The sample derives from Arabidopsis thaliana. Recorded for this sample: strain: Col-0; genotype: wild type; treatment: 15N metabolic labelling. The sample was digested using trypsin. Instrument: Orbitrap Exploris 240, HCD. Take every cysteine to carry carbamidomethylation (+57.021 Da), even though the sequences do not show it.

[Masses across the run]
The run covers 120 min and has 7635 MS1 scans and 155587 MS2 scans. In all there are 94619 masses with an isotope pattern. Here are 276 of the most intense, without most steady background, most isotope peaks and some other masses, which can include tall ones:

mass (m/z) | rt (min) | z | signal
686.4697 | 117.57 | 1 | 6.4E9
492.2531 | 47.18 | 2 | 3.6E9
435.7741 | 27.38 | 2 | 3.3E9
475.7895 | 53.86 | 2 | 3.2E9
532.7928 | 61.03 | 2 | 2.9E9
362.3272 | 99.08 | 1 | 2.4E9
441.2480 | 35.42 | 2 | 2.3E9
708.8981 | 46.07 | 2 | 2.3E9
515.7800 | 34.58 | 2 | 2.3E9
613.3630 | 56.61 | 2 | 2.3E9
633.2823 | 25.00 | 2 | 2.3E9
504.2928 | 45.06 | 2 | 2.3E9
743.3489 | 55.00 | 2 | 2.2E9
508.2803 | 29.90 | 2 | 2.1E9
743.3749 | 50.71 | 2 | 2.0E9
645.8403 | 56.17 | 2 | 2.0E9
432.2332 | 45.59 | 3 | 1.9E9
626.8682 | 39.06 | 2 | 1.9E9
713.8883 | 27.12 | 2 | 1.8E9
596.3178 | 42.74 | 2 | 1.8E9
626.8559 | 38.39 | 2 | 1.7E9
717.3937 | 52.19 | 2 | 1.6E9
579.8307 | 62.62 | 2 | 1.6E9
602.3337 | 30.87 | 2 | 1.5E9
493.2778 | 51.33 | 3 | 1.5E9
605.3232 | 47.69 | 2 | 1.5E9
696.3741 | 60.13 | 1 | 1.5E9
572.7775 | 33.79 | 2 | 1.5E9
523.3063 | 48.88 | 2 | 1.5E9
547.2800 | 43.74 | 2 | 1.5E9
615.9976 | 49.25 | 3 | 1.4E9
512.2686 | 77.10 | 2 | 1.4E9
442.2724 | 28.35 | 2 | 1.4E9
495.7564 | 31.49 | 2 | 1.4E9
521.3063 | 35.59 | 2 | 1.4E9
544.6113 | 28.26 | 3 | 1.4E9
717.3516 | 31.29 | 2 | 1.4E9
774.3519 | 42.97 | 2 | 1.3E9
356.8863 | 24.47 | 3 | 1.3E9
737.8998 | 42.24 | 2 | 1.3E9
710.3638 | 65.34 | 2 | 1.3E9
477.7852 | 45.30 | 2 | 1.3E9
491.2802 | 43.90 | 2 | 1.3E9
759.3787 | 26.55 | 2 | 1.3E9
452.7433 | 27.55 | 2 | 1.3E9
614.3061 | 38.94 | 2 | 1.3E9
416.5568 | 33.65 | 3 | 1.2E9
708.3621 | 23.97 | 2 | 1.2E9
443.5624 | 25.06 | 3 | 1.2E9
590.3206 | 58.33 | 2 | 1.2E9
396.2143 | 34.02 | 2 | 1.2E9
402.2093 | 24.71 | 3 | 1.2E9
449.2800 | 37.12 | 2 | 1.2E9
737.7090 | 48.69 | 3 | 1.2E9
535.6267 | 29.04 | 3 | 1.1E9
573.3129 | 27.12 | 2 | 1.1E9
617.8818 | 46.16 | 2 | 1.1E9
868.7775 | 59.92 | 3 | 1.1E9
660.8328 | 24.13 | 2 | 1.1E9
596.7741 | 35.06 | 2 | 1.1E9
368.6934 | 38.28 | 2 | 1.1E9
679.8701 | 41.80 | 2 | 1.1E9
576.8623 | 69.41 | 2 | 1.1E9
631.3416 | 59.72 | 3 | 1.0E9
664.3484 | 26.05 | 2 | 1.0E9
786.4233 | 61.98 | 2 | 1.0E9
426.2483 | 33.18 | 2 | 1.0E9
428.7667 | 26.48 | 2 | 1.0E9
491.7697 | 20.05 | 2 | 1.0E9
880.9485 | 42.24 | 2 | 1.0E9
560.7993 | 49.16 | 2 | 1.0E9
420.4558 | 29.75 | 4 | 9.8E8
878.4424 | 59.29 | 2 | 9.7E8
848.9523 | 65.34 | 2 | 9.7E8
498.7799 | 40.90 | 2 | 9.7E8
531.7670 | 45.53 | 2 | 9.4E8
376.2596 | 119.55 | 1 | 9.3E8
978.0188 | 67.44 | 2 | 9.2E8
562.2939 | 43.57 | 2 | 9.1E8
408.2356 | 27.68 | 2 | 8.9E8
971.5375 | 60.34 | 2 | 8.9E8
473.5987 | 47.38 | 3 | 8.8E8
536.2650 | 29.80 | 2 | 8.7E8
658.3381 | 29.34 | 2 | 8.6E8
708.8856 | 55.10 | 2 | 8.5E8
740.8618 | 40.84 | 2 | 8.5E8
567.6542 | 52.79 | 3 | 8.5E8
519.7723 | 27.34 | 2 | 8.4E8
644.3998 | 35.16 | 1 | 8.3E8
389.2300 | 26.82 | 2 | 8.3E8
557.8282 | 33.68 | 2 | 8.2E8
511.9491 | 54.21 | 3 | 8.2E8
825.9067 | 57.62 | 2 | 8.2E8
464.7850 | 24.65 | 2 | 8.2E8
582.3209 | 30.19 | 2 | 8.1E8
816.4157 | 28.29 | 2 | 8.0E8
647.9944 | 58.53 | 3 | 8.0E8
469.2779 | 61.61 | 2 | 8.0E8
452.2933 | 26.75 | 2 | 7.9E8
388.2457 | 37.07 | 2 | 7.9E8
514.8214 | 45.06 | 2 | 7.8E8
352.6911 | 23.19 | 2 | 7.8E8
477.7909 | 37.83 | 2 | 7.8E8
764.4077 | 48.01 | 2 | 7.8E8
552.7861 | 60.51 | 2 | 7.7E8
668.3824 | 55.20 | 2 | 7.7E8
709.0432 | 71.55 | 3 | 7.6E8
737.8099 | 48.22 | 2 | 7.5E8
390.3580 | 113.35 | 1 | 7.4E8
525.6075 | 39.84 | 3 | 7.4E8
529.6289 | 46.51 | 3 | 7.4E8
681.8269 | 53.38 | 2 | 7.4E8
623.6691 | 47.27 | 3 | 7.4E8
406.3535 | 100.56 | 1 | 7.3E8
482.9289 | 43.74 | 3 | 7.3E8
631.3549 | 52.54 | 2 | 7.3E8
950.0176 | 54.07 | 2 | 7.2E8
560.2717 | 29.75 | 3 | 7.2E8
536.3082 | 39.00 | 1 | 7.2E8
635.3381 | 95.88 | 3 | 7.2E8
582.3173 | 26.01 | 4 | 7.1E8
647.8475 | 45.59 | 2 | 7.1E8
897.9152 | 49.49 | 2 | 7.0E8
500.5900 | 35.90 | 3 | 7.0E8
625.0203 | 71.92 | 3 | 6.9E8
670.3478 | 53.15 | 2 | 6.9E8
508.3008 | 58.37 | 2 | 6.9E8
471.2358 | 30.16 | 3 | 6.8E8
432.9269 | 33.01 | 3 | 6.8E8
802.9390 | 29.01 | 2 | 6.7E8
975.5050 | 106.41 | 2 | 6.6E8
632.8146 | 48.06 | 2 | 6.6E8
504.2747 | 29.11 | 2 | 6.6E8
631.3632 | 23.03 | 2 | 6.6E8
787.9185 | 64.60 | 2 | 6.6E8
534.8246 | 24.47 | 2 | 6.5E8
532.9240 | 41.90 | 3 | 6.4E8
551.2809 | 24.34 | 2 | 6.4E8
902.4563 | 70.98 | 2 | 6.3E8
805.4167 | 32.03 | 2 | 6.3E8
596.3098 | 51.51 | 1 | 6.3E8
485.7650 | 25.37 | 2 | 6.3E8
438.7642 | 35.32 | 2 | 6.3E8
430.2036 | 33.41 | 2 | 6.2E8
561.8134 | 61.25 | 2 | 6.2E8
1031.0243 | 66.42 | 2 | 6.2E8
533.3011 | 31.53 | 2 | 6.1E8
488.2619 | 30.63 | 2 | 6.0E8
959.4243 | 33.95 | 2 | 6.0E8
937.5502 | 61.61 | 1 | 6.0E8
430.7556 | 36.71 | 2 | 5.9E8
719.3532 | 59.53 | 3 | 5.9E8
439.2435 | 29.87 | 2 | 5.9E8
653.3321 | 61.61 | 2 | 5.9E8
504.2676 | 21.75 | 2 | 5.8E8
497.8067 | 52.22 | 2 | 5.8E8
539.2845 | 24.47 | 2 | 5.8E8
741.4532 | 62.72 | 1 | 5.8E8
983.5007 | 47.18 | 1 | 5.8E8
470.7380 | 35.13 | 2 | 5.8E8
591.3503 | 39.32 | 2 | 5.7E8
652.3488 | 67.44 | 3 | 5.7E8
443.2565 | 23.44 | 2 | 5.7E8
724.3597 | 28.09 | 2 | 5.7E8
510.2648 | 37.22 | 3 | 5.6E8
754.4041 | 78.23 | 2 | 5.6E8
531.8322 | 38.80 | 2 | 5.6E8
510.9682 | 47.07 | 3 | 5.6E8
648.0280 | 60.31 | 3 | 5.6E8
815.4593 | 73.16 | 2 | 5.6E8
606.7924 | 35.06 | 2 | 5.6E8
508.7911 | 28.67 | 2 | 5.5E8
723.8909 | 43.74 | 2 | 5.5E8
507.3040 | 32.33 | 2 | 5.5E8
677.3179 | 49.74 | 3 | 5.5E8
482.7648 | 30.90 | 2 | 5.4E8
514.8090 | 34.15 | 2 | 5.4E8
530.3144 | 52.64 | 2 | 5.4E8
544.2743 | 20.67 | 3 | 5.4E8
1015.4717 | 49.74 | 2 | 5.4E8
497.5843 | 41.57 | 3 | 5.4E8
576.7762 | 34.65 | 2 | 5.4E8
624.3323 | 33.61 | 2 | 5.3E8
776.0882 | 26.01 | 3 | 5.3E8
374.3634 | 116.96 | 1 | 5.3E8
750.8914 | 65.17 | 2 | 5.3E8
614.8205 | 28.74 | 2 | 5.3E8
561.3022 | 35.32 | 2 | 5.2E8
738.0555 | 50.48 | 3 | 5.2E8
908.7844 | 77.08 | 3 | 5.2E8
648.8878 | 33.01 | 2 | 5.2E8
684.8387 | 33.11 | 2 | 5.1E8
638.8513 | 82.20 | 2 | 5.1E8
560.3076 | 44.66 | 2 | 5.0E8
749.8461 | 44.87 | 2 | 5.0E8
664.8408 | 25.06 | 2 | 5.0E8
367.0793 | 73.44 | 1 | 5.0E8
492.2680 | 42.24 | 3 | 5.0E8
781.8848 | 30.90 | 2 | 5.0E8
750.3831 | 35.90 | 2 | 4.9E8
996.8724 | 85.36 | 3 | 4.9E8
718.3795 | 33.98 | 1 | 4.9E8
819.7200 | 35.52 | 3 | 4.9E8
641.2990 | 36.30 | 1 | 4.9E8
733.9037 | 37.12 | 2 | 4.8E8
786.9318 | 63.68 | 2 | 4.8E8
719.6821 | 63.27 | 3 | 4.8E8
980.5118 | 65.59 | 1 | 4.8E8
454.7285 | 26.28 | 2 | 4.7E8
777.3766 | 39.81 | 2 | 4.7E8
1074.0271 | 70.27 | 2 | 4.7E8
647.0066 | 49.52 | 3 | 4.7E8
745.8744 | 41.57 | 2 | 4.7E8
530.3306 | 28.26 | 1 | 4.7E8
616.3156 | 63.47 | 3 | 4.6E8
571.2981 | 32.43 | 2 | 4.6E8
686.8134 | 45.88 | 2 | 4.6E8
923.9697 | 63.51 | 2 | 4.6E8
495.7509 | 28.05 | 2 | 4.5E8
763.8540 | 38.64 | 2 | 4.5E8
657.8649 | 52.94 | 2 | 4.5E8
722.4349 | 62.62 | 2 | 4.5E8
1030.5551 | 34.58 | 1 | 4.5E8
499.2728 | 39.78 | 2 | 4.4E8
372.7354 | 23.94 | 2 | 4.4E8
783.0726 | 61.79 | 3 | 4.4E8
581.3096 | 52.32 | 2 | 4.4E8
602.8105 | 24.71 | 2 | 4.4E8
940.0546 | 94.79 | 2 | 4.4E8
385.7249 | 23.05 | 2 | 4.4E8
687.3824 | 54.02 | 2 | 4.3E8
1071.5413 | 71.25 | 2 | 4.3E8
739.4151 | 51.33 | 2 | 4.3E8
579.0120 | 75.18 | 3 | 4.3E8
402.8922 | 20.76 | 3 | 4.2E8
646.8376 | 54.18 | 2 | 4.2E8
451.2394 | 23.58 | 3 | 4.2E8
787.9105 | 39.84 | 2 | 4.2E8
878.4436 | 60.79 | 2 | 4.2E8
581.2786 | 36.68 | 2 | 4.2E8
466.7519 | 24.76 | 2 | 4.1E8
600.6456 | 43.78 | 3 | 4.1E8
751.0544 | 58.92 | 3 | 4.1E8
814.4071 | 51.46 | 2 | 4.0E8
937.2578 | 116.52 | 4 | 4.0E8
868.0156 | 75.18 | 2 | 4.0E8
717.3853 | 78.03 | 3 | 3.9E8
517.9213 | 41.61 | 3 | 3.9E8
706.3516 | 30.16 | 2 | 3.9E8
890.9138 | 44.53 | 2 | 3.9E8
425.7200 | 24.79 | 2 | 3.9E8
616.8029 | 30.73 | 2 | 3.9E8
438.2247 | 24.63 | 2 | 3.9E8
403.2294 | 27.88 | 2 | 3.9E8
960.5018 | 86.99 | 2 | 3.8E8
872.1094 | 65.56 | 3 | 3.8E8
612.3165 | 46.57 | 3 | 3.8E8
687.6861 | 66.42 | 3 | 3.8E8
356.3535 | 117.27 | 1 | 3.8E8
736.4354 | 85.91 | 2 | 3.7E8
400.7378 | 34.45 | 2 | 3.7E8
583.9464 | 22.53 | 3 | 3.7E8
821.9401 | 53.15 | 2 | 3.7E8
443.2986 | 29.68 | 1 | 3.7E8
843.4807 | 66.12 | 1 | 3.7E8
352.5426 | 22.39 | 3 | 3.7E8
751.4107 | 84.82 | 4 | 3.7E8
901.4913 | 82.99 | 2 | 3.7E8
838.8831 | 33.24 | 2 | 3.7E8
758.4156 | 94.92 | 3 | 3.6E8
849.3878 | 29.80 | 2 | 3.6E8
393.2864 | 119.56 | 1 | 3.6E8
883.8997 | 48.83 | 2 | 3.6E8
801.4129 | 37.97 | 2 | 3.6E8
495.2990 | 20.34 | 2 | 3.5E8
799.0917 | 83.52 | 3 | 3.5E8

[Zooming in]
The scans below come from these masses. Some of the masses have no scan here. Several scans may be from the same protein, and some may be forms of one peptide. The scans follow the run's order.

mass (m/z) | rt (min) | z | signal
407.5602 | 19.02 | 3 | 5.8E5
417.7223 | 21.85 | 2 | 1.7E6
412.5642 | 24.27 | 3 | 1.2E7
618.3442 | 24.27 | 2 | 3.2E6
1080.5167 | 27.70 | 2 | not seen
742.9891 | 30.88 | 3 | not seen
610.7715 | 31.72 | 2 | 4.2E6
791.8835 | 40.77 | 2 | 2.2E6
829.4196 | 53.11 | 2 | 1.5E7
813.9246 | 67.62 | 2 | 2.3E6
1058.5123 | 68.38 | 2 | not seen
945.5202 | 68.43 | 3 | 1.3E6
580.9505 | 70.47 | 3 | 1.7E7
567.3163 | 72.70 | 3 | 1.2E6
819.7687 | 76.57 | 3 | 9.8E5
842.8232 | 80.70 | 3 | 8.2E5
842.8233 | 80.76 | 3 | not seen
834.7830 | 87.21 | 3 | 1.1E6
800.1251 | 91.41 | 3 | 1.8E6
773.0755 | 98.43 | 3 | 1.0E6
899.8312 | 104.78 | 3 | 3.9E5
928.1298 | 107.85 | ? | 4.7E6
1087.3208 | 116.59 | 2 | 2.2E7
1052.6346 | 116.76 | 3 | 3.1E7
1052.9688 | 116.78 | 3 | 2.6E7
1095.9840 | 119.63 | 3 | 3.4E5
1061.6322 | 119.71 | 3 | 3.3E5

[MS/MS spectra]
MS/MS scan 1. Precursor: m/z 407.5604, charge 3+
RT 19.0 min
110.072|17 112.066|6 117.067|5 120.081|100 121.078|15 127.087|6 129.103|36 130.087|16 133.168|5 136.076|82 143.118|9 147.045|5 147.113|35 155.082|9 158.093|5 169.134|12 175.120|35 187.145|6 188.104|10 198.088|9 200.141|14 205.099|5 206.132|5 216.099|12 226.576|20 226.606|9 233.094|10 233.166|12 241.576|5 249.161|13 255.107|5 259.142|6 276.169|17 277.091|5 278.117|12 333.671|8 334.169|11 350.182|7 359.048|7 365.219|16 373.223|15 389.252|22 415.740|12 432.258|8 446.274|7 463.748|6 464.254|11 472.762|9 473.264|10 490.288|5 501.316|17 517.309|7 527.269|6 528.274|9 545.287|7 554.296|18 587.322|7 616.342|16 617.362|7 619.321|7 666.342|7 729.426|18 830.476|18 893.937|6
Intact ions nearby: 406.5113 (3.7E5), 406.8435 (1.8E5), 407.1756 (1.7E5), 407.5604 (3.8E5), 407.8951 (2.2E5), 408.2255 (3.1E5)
Rank 1: IYNTLDKPTR
Conf.: 99%
Lower-ranked matches: none in contention
From: sn-2 acyl-lipid omega-3 desaturase (ferredoxin), chloroplastic (FAD7, P46310)
Labelled peaks: immonium Y = 136.08, y1-17 = 158.09, y1 = 175.12, a2 = 249.16, b2-18 = 259.14, y2 = 276.17, y6^2+ = 365.22, y3 = 373.22, y7^2+ = 415.74, y8-18^2+ = 463.75, b8-18^2+ = 464.25, y8^2+ = 472.76, b8^2+ = 473.26, y4 = 501.32, y9-18^2+ = 545.29, y9^2+ = 554.30, b5-18 = 587.32, y5 = 616.34, y6 = 729.43, y7 = 830.48

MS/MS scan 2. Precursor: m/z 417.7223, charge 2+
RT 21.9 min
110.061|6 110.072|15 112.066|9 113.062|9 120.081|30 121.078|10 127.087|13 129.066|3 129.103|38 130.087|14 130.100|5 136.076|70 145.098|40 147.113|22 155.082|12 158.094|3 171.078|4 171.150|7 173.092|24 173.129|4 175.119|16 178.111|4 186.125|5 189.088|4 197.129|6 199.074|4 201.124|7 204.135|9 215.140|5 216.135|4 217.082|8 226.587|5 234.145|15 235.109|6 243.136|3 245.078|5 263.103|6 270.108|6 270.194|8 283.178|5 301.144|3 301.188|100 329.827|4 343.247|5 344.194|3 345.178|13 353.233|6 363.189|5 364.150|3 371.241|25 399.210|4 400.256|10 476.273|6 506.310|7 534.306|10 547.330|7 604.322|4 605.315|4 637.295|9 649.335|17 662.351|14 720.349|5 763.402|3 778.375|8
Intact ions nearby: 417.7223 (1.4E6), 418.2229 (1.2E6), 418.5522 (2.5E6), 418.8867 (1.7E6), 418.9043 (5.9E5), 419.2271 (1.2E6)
Rank 1: ATDAITSR
Conf.: 90%
Lower-ranked matches: none in contention
From: hypothetical protein (AT9943_LOCUS5896, A0A7G2EA08)
Labelled peaks: a2 = 145.10, b2-18 = 155.08, y1-17 = 158.09, b2 = 173.09, y1 = 175.12, b3-18 = 270.11, y4 = 476.27, y5 = 547.33, y6 = 662.35, y7 = 763.40

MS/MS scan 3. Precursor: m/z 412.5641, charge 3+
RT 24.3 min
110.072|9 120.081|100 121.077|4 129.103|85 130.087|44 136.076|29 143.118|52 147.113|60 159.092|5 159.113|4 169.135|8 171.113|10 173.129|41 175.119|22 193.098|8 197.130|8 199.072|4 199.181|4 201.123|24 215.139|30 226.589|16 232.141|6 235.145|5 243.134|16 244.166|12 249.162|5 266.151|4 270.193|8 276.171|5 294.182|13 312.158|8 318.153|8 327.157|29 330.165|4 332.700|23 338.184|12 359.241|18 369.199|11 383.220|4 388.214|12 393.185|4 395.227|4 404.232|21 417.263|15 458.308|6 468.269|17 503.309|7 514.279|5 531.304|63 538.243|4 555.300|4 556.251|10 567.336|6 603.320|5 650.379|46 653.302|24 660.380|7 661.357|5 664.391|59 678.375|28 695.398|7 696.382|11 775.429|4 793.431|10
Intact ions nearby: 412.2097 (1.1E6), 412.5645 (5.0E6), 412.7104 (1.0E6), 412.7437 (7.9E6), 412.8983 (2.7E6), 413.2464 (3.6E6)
Rank 1: IESLEPVVHGR
Conf.: 99%
Lower-ranked matches: none in contention
From: 7-hydroxymethyl chlorophyll a reductase, chloroplastic (HCAR, Q8GS60)
Labelled peaks: immonium H = 110.07, y1 = 175.12, a2 = 215.14, y2 = 232.14, b2 = 243.13, b3-18 = 312.16, b3 = 330.17, y6^2+ = 332.70, y3 = 369.20, y7-18^2+ = 388.21, y4 = 468.27, y5 = 567.34, y6 = 664.39, y7-18 = 775.43, y7 = 793.43

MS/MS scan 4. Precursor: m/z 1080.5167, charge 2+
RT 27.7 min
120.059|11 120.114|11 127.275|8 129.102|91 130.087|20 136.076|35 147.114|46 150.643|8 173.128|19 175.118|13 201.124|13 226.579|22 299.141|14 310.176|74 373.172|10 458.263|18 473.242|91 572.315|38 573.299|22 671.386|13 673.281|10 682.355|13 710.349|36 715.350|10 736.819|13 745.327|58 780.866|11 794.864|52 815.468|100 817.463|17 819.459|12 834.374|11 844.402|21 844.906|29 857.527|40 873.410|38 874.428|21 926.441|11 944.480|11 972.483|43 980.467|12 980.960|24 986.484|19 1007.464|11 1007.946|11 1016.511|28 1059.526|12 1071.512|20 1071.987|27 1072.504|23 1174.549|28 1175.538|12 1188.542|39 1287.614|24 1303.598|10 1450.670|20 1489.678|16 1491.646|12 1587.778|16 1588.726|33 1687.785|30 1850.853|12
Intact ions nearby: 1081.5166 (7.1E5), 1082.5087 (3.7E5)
Rank 1: SIKEDHYVSDEGEVVYYK
Conf.: 99%
Lower-ranked matches: none in contention
From: sn-2 acyl-lipid omega-3 desaturase (ferredoxin), chloroplastic (FAD7, P46310)
Labelled peaks: y1-18 = 129.10, y1-17 = 130.09, immonium Y = 136.08, y1 = 147.11, a2 = 173.13, b2 = 201.12, y2 = 310.18, KED internal = 373.17, b4 = 458.26, y3 = 473.24, y4 = 572.32, b5 = 573.30, y5 = 671.39, a6 = 682.36, b6 = 710.35, b13-17^2+ = 736.82, b13^2+ = 745.33, b14^2+ = 794.86, b15^2+ = 844.40, b15^2+ 13C = 844.91, b7 = 873.41, b8 = 972.48, y16^2+ = 980.47, y16^2+ 13C = 980.96, y8 = 986.48, b17^2+ = 1007.46, b9 = 1059.53, parent-18^2+ = 1071.51, parent-17^2+ = 1071.99, b10 = 1174.55, y10 = 1188.54, y11 = 1287.61, b11 = 1303.60, y12 = 1450.67, b14 = 1588.73, b15 = 1687.79, b16 = 1850.85

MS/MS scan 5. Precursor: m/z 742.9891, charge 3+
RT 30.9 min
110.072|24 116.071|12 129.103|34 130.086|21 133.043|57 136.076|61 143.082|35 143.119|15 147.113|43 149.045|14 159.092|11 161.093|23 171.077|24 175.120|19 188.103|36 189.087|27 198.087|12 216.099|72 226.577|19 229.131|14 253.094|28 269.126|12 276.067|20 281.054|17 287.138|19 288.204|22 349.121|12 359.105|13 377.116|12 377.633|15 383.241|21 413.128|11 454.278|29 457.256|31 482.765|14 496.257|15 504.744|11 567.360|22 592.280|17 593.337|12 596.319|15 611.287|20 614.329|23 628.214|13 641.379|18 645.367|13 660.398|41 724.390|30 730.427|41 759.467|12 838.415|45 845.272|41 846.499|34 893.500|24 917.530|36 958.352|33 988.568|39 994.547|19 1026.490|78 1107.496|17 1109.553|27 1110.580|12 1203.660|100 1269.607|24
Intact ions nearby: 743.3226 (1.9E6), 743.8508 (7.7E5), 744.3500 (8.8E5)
Rank 1: DHCSQCGLCDTYYIAHVK
Conf.: 99%
Lower-ranked matches: none in contention
From: 7-hydroxymethyl chlorophyll a reductase, chloroplastic (HCAR, Q8GS60)
Labelled peaks: immonium H = 110.07, y1-18 = 129.10, y1-17 = 130.09, immonium C(cam) = 133.04, immonium Y = 136.08, y1 = 147.11, b2 = 253.09, CDT-18 internal = 359.11, CDT internal = 377.12, y3 = 383.24, b3 = 413.13, y4 = 454.28, y5 = 567.36, b5 = 628.21, y6 = 730.43, b7 = 845.27, y7 = 893.50, b8 = 958.35, y8 = 994.55, y9 = 1109.55, y10 = 1269.61

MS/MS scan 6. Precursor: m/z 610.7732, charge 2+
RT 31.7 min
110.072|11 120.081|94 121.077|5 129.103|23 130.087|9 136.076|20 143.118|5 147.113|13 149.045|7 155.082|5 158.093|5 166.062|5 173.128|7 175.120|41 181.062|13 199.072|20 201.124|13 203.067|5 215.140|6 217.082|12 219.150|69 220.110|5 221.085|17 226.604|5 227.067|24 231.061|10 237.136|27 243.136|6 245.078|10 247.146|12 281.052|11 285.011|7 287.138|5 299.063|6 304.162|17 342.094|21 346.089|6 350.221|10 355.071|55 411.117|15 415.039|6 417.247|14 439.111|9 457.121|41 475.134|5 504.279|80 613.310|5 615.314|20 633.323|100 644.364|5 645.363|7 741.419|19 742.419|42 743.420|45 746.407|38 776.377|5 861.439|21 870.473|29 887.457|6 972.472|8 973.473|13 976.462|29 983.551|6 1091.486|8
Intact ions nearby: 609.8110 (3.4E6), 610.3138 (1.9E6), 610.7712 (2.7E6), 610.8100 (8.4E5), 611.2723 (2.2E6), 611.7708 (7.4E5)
Rank 1: EDDDLESLER
Conf.: 99%
Lower-ranked matches: none in contention
From: Transmembrane 9 superfamily member 1 (TMN1, Q940G0)
Labelled peaks: y1-17 = 158.09, SL-28 internal = 173.13, y1 = 175.12, SL internal = 201.12, DD-28 internal = 203.07, LE-28 internal = 215.14, a2 = 217.08, b2-18 = 227.07, DD internal = 231.06, LE internal = 243.14, b2 = 245.08, y2-17 = 287.14, y2 = 304.16, b3-18 = 342.09, DDD internal = 346.09, y3 = 417.25, b4-18 = 457.12, b4 = 475.13, y4 = 504.28, y5-18 = 615.31, y5 = 633.32, y6 = 746.41, y7 = 861.44, y8 = 976.46, y9 = 1091.49

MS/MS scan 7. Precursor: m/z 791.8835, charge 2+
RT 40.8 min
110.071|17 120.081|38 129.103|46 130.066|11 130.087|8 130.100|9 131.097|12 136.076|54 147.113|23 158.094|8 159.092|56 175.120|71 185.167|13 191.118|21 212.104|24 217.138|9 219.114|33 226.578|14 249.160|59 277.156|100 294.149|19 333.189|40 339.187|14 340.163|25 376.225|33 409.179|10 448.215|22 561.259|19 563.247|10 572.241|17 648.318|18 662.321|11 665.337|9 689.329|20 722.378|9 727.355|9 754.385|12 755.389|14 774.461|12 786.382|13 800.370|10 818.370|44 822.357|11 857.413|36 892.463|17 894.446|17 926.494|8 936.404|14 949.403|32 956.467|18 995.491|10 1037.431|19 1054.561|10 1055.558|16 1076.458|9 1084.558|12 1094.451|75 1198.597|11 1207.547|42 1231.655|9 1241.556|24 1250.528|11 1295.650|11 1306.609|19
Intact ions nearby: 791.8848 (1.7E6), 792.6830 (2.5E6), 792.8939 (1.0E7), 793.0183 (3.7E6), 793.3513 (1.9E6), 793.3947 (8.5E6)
Rank 1: LYVLGTNCVDN(deam)GTR
Conf.: 99%
Lower-ranked matches: none in contention
From: 7-hydroxymethyl chlorophyll a reductase, chloroplastic (HCAR, Q8GS60)
Labelled peaks: immonium Y = 136.08, y1-17 = 158.09, y1 = 175.12, a2 = 249.16, b2 = 277.16, y3 = 333.19, b3 = 376.23, y4 = 448.22, y5 = 563.25, y6 = 662.32, y7 = 822.36, y9 = 1037.43, y10-18 = 1076.46, y10 = 1094.45, y11 = 1207.55, y12 = 1306.61

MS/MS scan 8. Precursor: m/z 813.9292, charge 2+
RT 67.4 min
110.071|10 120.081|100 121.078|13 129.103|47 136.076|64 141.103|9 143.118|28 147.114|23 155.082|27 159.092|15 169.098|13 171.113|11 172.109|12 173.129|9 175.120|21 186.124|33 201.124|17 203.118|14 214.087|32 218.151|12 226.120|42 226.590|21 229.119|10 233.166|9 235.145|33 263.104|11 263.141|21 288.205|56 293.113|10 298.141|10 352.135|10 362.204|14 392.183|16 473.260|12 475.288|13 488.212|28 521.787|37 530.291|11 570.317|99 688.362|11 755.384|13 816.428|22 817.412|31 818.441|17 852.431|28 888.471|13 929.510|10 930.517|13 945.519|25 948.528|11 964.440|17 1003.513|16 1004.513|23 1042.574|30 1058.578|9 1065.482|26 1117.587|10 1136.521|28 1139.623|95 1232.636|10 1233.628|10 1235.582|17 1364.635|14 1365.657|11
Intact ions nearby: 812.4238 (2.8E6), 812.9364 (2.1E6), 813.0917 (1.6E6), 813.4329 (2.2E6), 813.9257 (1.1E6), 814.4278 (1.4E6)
Rank 1: FDPGAPPPFNLADIR
Conf.: 90%
Lower-ranked matches: none in contention
From: sn-2 acyl-lipid omega-3 desaturase (ferredoxin), chloroplastic (FAD7, P46310) (or a close relative)
Labelled peaks: immonium F = 120.08, y1 = 175.12, PGA internal = 226.12, b2 = 263.10, y2 = 288.21, y8^2+ = 473.26, b5 = 488.21, y9^2+ = 521.79, y10^2+ = 570.32, y8 = 945.52, y9 = 1042.57, y10 = 1139.62

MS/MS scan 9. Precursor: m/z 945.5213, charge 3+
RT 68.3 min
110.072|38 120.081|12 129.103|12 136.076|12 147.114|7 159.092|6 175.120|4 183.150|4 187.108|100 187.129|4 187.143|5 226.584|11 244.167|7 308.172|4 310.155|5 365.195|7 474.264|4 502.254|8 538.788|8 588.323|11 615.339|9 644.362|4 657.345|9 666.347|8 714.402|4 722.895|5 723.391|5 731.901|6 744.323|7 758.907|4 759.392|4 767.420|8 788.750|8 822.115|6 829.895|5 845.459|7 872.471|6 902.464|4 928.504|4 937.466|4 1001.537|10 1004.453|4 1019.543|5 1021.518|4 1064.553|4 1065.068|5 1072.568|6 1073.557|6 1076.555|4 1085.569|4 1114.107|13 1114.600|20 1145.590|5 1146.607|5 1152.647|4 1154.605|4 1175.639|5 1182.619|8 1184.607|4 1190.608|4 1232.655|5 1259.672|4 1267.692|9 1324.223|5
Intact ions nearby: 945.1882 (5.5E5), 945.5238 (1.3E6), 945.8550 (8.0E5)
Rank 1: LSLLPPVFSVVNSSSSRSKDMNLEPK picked at isotope +3
Conf.: 30%
Lower-ranked matches: none in contention
From: 7-hydroxymethyl chlorophyll a reductase, chloroplastic (HCAR, Q8GS60), if the peptide is right
Labelled peaks: immonium F = 120.08, y1-18 = 129.10, y1 = 147.11, y3^2+ = 187.11, y2 = 244.17, y21-18^2+ = 1145.59, y23^2+ = 1259.67

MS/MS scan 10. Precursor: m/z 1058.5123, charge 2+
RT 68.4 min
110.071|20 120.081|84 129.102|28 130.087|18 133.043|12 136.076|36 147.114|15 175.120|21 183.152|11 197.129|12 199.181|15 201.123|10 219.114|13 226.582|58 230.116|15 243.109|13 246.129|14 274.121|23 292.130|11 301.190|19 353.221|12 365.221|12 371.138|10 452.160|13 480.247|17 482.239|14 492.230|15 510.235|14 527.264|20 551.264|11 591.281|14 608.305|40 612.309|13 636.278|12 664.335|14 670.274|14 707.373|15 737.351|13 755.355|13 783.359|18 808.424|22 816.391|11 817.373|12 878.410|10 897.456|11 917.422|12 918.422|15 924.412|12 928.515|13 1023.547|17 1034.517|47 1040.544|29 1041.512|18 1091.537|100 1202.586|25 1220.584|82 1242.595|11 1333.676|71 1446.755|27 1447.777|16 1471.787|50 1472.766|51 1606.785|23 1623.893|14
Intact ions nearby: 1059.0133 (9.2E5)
Rank 1: FASGFCIIEGPETVQDFAK
Conf.: 99%
Lower-ranked matches: none in contention
From: Protein ORANGE, chloroplastic (OR, Q9FKF4)
Labelled peaks: immonium F = 120.08, y1-18 = 129.10, y1-17 = 130.09, immonium C(cam) = 133.04, y1 = 147.11, y2-17 = 201.12, b2 = 219.11, SGF-18 internal = 274.12, SGF internal = 292.13, y3 = 365.22, SGFC internal = 452.16, y4 = 480.25, a5 = 482.24, b5-18 = 492.23, b5 = 510.24, y5-17 = 591.28, y5 = 608.31, b6 = 670.27, y6 = 707.37, a7 = 755.36, b7 = 783.36, y7 = 808.42, y9 = 1034.52, y10 = 1091.54, y11-18 = 1202.59, y11 = 1220.58, y12 = 1333.68, y13 = 1446.76, y14 = 1606.79

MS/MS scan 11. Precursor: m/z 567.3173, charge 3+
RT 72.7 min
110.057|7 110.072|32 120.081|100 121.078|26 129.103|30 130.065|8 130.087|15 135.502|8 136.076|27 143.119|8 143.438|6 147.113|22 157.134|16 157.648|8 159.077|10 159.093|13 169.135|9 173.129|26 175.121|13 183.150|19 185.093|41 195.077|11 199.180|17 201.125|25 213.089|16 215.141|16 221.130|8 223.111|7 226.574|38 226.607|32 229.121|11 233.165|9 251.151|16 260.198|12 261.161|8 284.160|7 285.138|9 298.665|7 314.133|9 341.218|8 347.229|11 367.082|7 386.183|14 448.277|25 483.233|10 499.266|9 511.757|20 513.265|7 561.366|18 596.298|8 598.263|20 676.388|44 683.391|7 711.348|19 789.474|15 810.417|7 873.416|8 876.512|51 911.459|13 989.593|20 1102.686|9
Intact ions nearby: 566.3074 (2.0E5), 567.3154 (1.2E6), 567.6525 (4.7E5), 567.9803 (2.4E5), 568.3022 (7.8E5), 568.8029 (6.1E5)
Rank 1: DPTFHLISIDLTSLK
Conf.: 99%
Lower-ranked matches: none in contention
From: Water stress and hypersensitive response domain-containing protein (At3g44380, A0A384KR80)
Labelled peaks: immonium H = 110.07, immonium F = 120.08, y1-18 = 129.10, y1-17 = 130.09, y1 = 147.11, IS-28 internal = 173.13, a2 = 185.09, b2-18 = 195.08, IS internal = 201.13, b2 = 213.09, LT internal = 215.14, ID internal = 229.12, HL internal = 251.15, y2 = 260.20, FH internal = 285.14, b3 = 314.13, y3 = 347.23, TFH internal = 386.18, y4 = 448.28, PTFH internal = 483.23, TFHL internal = 499.27, y5 = 561.37, b5 = 598.26, y6 = 676.39, b6 = 711.35, y7 = 789.47, y8 = 876.51, b8 = 911.46, y9 = 989.59, y10 = 1102.69

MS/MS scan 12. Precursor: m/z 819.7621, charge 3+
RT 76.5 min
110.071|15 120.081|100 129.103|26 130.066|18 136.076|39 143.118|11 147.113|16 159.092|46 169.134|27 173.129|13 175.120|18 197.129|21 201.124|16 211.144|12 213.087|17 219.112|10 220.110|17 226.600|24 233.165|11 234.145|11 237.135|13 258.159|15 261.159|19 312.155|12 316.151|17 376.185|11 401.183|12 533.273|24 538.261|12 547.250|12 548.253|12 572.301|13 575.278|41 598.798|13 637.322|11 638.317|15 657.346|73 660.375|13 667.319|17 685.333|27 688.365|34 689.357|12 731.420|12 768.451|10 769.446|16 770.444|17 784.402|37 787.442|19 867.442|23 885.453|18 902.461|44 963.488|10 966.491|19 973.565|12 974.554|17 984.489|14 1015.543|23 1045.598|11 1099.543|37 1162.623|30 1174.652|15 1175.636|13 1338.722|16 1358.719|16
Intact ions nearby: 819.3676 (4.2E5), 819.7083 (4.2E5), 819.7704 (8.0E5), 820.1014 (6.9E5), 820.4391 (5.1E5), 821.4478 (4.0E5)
Rank 1: VHVDSFVTVDPVFLDVIGQENK
Conf.: 99%
Lower-ranked matches: none in contention
From: Water stress and hypersensitive response domain-containing protein (At3g44380, A0A384KR80)
Labelled peaks: immonium H = 110.07, immonium F = 120.08, y1-18 = 129.10, y1 = 147.11, PV-28 internal = 169.13, VT-28 internal = 173.13, PV internal = 197.13, VT internal = 201.12, DP internal = 213.09, b2 = 237.14, y2 = 261.16, VDP internal = 312.16, TVD internal = 316.15, FLD internal = 376.19, b5 = 538.26, y5 = 575.28, b11^2+ = 598.80, b6-18 = 667.32, b6 = 685.33, y6 = 688.37, b7 = 784.40, y7 = 787.44, b8-18 = 867.44, b8 = 885.45, y8 = 902.46, y9 = 1015.54, b10 = 1099.54, y10 = 1162.62, y12 = 1358.72

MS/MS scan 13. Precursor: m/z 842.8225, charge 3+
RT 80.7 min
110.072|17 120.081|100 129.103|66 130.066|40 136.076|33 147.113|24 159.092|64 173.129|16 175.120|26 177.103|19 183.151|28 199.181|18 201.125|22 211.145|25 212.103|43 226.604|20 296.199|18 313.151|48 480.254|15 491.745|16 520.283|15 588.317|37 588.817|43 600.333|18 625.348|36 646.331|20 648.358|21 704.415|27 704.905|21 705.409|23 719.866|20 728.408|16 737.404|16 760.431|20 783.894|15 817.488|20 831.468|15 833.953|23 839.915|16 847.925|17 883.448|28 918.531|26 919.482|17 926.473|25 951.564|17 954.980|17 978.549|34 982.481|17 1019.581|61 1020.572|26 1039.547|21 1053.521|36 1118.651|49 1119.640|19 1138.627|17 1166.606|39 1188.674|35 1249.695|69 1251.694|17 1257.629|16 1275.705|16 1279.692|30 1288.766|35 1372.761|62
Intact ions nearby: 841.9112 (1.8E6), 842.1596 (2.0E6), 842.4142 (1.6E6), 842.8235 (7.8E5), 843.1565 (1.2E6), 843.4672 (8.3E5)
Rank 1: KLKPVEGAQWTGIVTTIAIEMLK
Conf.: 90%
Lower-ranked matches: none in contention
From: 7-hydroxymethyl chlorophyll a reductase, chloroplastic (HCAR, Q8GS60)
Labelled peaks: y1-18 = 129.10, y1 = 147.11, immonium W = 159.09, y4 = 520.28, b12^2+ = 648.36, y6 = 704.42, b13^2+ = 704.91, b13^2+ 13C = 705.41, y7 = 817.49, y8 = 918.53, b9 = 951.56, y9 = 1019.58, y10 = 1118.65, b10-18 = 1119.64, y12 = 1288.77, y13-17 = 1372.76

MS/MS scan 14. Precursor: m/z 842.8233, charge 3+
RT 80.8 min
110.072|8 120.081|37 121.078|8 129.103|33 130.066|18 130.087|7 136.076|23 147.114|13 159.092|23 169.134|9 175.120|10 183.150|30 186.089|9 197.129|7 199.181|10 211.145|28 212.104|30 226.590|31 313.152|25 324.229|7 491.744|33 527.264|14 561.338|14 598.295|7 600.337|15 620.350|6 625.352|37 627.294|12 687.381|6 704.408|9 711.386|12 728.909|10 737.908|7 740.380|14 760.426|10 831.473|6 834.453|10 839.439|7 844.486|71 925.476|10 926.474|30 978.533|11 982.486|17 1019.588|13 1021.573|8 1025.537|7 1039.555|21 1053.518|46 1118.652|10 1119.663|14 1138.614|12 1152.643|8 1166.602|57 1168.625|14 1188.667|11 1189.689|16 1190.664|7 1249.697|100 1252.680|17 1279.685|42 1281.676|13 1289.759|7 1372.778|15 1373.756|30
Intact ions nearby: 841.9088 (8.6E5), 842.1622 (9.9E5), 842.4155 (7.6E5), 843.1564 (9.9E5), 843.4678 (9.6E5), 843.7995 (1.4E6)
The same precursor as scan 13 and at about the same time. Shared peaks include that scan's y1, y6, y9 and y10.
Rank 1: KLKPVEGAQWTGIVTTIAIEMLK
Conf.: 60%
Lower-ranked matches: none in contention
From: 7-hydroxymethyl chlorophyll a reductase, chloroplastic (HCAR, Q8GS60), if the peptide is right
Labelled peaks: y1-18 = 129.10, y1-17 = 130.09, y1 = 147.11, immonium W = 159.09, y6-17 = 687.38, y6 = 704.41, y9 = 1019.59, y19-18^2+ = 1021.57, y10 = 1118.65, y10 13C = 1119.66, b22^2+ = 1190.66, y13-17 = 1372.78

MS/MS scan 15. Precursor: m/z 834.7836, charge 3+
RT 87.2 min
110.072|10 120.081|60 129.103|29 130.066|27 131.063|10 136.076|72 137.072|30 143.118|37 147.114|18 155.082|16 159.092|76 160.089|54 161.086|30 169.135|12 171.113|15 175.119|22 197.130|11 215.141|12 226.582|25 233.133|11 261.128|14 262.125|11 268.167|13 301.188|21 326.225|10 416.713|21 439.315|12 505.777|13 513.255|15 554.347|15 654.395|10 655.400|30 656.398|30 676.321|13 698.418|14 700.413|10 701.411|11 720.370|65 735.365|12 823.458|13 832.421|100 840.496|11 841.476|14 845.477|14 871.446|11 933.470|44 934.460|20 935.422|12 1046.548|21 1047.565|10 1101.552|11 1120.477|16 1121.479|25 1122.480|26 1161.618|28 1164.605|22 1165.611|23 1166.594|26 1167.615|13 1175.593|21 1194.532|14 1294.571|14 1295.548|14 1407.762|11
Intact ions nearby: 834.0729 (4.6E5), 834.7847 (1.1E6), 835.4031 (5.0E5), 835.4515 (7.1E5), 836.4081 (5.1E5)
Rank 1: GKEMLSLVENLLEITPTISSGDR
Conf.: 90%
Lower-ranked matches: none in contention
From: 7-hydroxymethyl chlorophyll a reductase, chloroplastic (HCAR, Q8GS60)
Labelled peaks: y1 = 175.12, y8^2+ = 416.71, y7 = 735.37, y8 = 832.42, y9 = 933.47, y10 = 1046.55, b22^2+ = 1164.61, y11 = 1175.59

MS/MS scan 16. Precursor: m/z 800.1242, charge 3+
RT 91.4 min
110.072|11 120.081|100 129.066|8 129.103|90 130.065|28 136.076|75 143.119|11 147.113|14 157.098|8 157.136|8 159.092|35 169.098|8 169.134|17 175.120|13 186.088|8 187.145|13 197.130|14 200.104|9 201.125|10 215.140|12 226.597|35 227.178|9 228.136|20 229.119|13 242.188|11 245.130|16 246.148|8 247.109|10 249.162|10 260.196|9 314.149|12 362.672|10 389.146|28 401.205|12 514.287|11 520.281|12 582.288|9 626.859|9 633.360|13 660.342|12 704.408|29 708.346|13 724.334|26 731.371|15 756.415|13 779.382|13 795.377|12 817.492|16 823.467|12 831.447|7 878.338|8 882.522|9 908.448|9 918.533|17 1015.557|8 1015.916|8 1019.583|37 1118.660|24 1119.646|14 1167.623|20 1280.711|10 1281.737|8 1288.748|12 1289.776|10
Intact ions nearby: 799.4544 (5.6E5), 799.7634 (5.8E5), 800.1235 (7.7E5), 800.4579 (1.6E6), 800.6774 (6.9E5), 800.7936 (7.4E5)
Relative to scan 13, this peptide measures about 128.09 Da lighter. The peaks in common include scan 13's y1, y4, y6, y7, y8, y9, y10 and y12. Moved by the same mass: scan 13's b9 to 823.47 (b8 here).
Rank 1: LKPVEGAQWTGIVTTIAIEMLK
Conf.: 99%
Lower-ranked matches: none in contention
From: 7-hydroxymethyl chlorophyll a reductase, chloroplastic (HCAR, Q8GS60)
Labelled peaks: y1-18 = 129.10, y1 = 147.11, immonium W = 159.09, b2 = 242.19, y2 = 260.20, y4 = 520.28, PVEGAQ internal = 582.29, y5 = 633.36, y6 = 704.41, y7 = 817.49, b8 = 823.47, y8 = 918.53, y9 = 1019.58, y10 = 1118.66, b11 = 1167.62, b12 = 1280.71, y12 = 1288.75

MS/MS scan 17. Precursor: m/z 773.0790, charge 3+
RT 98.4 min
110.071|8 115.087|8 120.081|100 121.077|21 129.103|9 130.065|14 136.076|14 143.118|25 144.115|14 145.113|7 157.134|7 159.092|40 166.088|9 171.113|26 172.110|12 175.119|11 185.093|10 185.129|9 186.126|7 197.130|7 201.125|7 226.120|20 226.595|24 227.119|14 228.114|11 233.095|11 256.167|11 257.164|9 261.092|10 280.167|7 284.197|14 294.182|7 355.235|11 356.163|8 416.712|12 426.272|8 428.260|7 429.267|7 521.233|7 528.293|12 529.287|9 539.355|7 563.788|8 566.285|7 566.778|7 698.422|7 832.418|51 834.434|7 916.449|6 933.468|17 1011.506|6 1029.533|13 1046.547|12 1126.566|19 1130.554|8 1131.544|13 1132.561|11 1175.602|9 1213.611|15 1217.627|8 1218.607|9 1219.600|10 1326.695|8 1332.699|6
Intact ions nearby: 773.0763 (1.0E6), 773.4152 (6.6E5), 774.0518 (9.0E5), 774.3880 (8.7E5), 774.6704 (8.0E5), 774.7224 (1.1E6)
Relative to scan 15, this peptide measures about 185.11 Da lighter. The peaks in common include scan 15's y1, y8, y8^2+, y9, y10 and y11.
Rank 1: EMLSLVENLLEITPTISSGDR
Conf.: 90%
Lower-ranked matches: none in contention
From: 7-hydroxymethyl chlorophyll a reductase, chloroplastic (HCAR, Q8GS60)
Labelled peaks: y1 = 175.12, a2 = 233.10, b2 = 261.09, b3-18 = 356.16, y8^2+ = 416.71, y5 = 521.23, y8 = 832.42, b8 = 916.45, y9 = 933.47, b9 = 1029.53, y10 = 1046.55, y11 = 1175.60

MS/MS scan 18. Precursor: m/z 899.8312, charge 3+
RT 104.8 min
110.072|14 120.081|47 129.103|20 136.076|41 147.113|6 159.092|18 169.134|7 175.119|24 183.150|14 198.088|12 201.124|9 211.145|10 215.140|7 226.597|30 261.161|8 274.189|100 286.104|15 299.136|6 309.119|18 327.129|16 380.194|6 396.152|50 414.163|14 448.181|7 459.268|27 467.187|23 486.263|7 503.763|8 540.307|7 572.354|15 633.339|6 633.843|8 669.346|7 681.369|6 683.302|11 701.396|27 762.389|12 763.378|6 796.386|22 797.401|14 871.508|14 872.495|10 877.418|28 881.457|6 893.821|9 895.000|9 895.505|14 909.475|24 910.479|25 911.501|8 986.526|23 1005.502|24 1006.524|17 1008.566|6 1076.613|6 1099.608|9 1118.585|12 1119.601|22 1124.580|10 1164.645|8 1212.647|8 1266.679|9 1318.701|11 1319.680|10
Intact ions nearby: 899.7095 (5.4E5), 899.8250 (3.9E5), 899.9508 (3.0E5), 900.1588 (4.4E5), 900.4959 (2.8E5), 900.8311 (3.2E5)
Rank 1: DSTIEHLLPIFLSLLKDEFPDVR
Conf.: 99%
Lower-ranked matches: none in contention
From: Serine/threonine-protein phosphatase 2A 65 kDa regulatory subunit A alpha isoform (PP2AA1, Q38845)
Labelled peaks: immonium H = 110.07, immonium F = 120.08, y1 = 175.12, LP-28 internal = 183.15, LS internal = 201.12, LP internal = 211.15, TI internal = 215.14, IF internal = 261.16, y2 = 274.19, b3-18 = 286.10, IEH internal = 380.19, y4 = 486.26, b9^2+ = 503.76, y5 = 633.34, b11^2+ = 633.84, b12-18^2+ = 681.37, b6 = 683.30, y6 = 762.39, b7 = 796.39, y7 = 877.42, parent-18^3+ = 893.82, y15^2+ = 895.00, y15^2+ 13C = 895.51, b8 = 909.48, b8 13C = 910.48, y8 = 1005.50, b9 = 1006.52, y18^2+ = 1076.61, y9 = 1118.59, b10 = 1119.60, b21^2+ = 1212.65, b11 = 1266.68, y11 = 1318.70

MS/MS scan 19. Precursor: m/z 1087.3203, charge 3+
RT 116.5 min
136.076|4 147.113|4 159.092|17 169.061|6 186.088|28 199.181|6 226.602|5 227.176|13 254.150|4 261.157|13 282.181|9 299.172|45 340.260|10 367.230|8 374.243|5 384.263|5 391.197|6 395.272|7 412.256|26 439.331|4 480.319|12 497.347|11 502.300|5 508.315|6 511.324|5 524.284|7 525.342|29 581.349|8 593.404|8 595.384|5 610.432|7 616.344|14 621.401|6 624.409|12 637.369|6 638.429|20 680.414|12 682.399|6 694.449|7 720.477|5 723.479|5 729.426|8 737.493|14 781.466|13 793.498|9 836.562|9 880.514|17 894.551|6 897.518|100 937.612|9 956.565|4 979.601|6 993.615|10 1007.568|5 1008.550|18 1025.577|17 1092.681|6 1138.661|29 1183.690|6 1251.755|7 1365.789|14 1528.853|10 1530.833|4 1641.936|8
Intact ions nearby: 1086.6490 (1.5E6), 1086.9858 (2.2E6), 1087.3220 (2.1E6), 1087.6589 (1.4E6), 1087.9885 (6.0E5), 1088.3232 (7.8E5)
Rank 1: GQLLLIVVTPALLWVLYNILQPALNQINK picked at isotope +2
Conf.: 99%
Lower-ranked matches: none in contention
From: Photosystem II reaction center proteins PsbY, chloroplastic (PSBY, O49347)
Labelled peaks: immonium Y = 136.08, y1 = 147.11, immonium W = 159.09, b2-17 = 169.06, b2 = 186.09, LL-28 internal = 199.18, LL internal = 227.18, y2 = 261.16, PAL internal = 282.18, b3 = 299.17, LLL internal = 340.26, y3 = 374.24, a4 = 384.26, LYN internal = 391.20, b4 = 412.26, LLIV internal = 439.33, a5 = 497.35, y4 = 502.30, b5-17 = 508.32, PALNQ internal = 524.28, b5 = 525.34, PALLW internal = 581.35, a6 = 610.43, y5 = 616.34, b6-17 = 621.40, PALNQI internal = 637.37, b6 = 638.43, PALLWV internal = 680.41, y6 = 729.43, b7 = 737.49, b8 = 836.56, y8 = 897.52, b9 = 937.61, y9-17 = 1008.55, y9 = 1025.58, y10 = 1138.66, y11 = 1251.76, y12 = 1365.79, y13 = 1528.85, y14 = 1641.94

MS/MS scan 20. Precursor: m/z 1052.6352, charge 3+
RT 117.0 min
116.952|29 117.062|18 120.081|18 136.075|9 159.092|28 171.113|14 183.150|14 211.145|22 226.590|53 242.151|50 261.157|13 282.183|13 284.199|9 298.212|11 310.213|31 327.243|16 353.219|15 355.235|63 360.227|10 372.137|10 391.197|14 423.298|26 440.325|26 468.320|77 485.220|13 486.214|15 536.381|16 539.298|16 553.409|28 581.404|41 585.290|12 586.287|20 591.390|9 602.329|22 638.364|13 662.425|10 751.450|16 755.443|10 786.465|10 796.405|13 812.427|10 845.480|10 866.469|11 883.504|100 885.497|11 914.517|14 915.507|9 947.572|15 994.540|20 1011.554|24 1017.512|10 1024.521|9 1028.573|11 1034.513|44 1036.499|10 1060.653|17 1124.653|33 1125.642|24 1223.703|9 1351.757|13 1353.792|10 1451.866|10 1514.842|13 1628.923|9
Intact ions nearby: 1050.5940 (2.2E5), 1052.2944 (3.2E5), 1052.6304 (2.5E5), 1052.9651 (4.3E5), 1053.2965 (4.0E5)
Rank 1: GLALLLPIVPAIAWVLYNILQPAINQVNK picked at isotope +1
Conf.: 90%
Lower-ranked matches: none in contention
From: Photosystem II reaction center proteins PsbY, chloroplastic (PSBY, O49347)
Labelled peaks: immonium Y = 136.08, immonium W = 159.09, b2 = 171.11, LP-28 internal = 183.15, LP internal = 211.15, b3 = 242.15, y2 = 261.16, PAI internal = 282.18, LAL internal = 298.21, PIV internal = 310.21, a4 = 327.24, PAIA internal = 353.22, b4 = 355.24, y3 = 360.23, LYN internal = 391.20, LPIV internal = 423.30, a5 = 440.33, b5 = 468.32, PAIAW internal = 539.30, a6 = 553.41, b6 = 581.40, PIVPAI internal = 591.39, y5 = 602.33, PAIAWV internal = 638.36, y8-17 = 866.47, y8 = 883.50, y9-17 = 994.54, y9 = 1011.55, y10 = 1124.65, y13 = 1514.84

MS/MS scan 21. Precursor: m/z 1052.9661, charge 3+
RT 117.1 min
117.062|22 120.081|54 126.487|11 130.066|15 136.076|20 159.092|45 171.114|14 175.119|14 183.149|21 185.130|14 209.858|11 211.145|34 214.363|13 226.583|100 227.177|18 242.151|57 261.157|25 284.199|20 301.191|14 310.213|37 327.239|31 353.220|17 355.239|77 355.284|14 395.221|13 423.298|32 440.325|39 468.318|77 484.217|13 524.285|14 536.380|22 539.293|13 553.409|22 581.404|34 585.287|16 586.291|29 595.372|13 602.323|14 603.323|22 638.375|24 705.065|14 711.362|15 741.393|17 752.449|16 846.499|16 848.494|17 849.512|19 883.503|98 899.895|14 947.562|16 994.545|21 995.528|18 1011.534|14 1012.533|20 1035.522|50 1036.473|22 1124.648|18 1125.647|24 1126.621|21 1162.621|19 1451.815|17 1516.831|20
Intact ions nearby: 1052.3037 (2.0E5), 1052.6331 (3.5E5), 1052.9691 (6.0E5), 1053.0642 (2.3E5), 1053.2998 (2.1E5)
Rank 1: GLALLLPIVPAIAWVLYNILQPAINQVNK picked at isotope +2
Conf.: 40%
Lower-ranked matches: GLALLLPIVPAIAWVLYN(deam)ILQPAINQVNK picked at isotope +1 (confidence 30%); GLALLLPIVPAIAWVLYNILQ(deam)PAINQVNK picked at isotope +1 (confidence 20%)
The 1 Da shift has two readings: isotope or deamidation.
From: Photosystem II reaction center proteins PsbY, chloroplastic (PSBY, O49347)
Labelled peaks for the first candidate: immonium Y = 136.08, immonium W = 159.09, b2 = 171.11, b3 = 242.15, y2 = 261.16, PIV internal = 310.21, a4 = 327.24, PAIA internal = 353.22, b4 = 355.24, LPIV internal = 423.30, a5 = 440.33, b5 = 468.32, PAINQ internal = 524.29, a6 = 553.41, b6 = 581.40, y5 = 602.32, y5 13C = 603.32, y8 = 883.50, y9-17 = 994.55, y10 = 1124.65, y10 13C = 1125.65

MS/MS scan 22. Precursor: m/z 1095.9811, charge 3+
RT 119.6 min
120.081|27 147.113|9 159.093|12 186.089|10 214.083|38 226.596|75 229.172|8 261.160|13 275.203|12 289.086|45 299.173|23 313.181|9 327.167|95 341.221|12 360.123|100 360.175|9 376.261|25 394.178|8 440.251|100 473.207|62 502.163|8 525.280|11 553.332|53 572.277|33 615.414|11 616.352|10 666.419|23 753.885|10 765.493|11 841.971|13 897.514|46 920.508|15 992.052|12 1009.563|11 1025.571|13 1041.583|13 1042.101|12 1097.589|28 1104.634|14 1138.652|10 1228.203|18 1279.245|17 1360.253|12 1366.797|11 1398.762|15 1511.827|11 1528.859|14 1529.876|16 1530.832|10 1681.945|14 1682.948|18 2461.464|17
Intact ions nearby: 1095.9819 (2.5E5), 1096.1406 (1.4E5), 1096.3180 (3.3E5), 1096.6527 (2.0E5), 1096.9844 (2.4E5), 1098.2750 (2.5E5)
Rank 1: (fo)-GQLLLIVVTPALLWVLYNILQPALNQINK
Conf.: 40%
Lower-ranked matches: none in contention
From: Photosystem II reaction center proteins PsbY, chloroplastic (PSBY, O49347), if the peptide is right
Labelled peaks: y1 = 147.11, immonium W = 159.09, a2 = 186.09, b2 = 214.08, y2 = 261.16, a3 = 299.17, b3 = 327.17, NIL internal = 341.22, b4 = 440.25, b5 = 553.33, y5 = 616.35, b6 = 666.42, b7 = 765.49, y8 = 897.51, y9 = 1025.57, y10 = 1138.65, y13-17 = 1511.83, y13 = 1528.86

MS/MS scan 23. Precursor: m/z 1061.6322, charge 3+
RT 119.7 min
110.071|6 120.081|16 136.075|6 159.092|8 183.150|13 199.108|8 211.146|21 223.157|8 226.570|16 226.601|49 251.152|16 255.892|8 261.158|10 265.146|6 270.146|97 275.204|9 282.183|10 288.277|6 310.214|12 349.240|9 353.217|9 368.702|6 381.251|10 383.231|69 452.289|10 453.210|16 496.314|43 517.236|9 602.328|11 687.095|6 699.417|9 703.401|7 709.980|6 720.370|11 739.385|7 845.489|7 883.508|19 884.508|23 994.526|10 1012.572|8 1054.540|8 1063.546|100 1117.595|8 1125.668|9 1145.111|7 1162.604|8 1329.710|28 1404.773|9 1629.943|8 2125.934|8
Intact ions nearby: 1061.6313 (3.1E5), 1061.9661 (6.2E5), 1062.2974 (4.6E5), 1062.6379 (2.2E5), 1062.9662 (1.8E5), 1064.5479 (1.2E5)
Rank 1: (fo)-GLALLLPIVPAIAWVLYNILQPAINQVNK
Conf.: 40%
Lower-ranked matches: none in contention
From: Photosystem II reaction center proteins PsbY, chloroplastic (PSBY, O49347), if the peptide is right
Labelled peaks: immonium Y = 136.08, immonium W = 159.09, b2 = 199.11, y2 = 261.16, b3 = 270.15, PAI internal = 282.18, PIV internal = 310.21, PAIA internal = 353.22, IVPA internal = 381.25, b4 = 383.23, ILQP internal = 452.29, b5 = 496.31, y5 = 602.33, y8 = 883.51, y9-17 = 994.53

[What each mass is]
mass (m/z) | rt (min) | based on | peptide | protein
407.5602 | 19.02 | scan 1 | IYNTLDKPTR | FAD7
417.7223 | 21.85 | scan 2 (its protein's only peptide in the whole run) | ATDAITSR | hypothetical protein (A0A7G2EA08) (rests on one peptide)
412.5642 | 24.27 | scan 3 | IESLEPVVHGR | HCAR
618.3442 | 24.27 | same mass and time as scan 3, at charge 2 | IESLEPVVHGR | HCAR
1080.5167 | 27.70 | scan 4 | SIKEDHYVSDEGEVVYYK | FAD7
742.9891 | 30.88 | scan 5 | DHCSQCGLCDTYYIAHVK | HCAR
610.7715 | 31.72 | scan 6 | EDDDLESLER | TMN1
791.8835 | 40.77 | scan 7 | LYVLGTNCVDN(deam)GTR | HCAR
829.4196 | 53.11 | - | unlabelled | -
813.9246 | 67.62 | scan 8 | FDPGAPPPFNLADIR | FAD7 (or a close relative)
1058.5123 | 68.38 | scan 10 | FASGFCIIEGPETVQDFAK | OR
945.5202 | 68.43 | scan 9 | LSLLPPVFSVVNSSSSRSKDMNLEPK picked at isotope +3 (only a guess) | HCAR, if the peptide is right
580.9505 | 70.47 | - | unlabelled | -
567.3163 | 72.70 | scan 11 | DPTFHLISIDLTSLK | Water stress and hypersensitive response domain-containing protein (A0A384KR80)
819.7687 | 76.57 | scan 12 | VHVDSFVTVDPVFLDVIGQENK | Water stress and hypersensitive response domain-containing protein (A0A384KR80)
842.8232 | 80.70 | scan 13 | KLKPVEGAQWTGIVTTIAIEMLK | HCAR
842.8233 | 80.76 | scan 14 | KLKPVEGAQWTGIVTTIAIEMLK (uncertain) | HCAR, if the peptide is right
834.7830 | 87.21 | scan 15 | GKEMLSLVENLLEITPTISSGDR | HCAR
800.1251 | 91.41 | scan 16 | LKPVEGAQWTGIVTTIAIEMLK | HCAR
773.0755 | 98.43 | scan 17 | EMLSLVENLLEITPTISSGDR | HCAR
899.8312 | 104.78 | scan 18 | DSTIEHLLPIFLSLLKDEFPDVR | PP2AA1
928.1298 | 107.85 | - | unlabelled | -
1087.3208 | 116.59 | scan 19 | GQLLLIVVTPALLWVLYNILQPALNQINK picked at isotope +2 | PSBY
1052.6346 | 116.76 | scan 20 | GLALLLPIVPAIAWVLYNILQPAINQVNK picked at isotope +1 | PSBY
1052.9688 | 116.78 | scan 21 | GLALLLPIVPAIAWVLYNILQPAINQVNK picked at isotope +2 (uncertain) | PSBY
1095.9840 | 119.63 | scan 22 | (fo)-GQLLLIVVTPALLWVLYNILQPALNQINK (only a guess) | PSBY, if the peptide is right
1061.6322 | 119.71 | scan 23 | (fo)-GLALLLPIVPAIAWVLYNILQPAINQVNK (only a guess) | PSBY, if the peptide is right

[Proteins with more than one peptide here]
- Scans 1, 4 and 8: 3 peptides of sn-2 acyl-lipid omega-3 desaturase (ferredoxin), chloroplastic (FAD7, P46310). These scans cover residues 88-102, 222-231 and 415-432 of its 446 residues. 1 of the peptides could also come from a close relative.
- Scans 3, 5, 7, 13, 15, 16 and 17: 7 peptides of 7-hydroxymethyl chlorophyll a reductase, chloroplastic (HCAR, Q8GS60). These scans cover residues 60-77, 90-100, 123-145, 228-241 and 341-363 of its 462 residues. Scans 9 and 14 may belong here too.
- Scans 11 and 12: 2 peptides of Water stress and hypersensitive response domain-containing protein (At3g44380, A0A384KR80). These scans cover residues 35-49 and 157-178 of its 186 residues.
- Scans 19, 20 and 21: 2 peptides of Photosystem II reaction center proteins PsbY, chloroplastic (PSBY, O49347). These scans cover residues 84-112 and 156-184 of its 189 residues. Scans 22 and 23 may belong here too.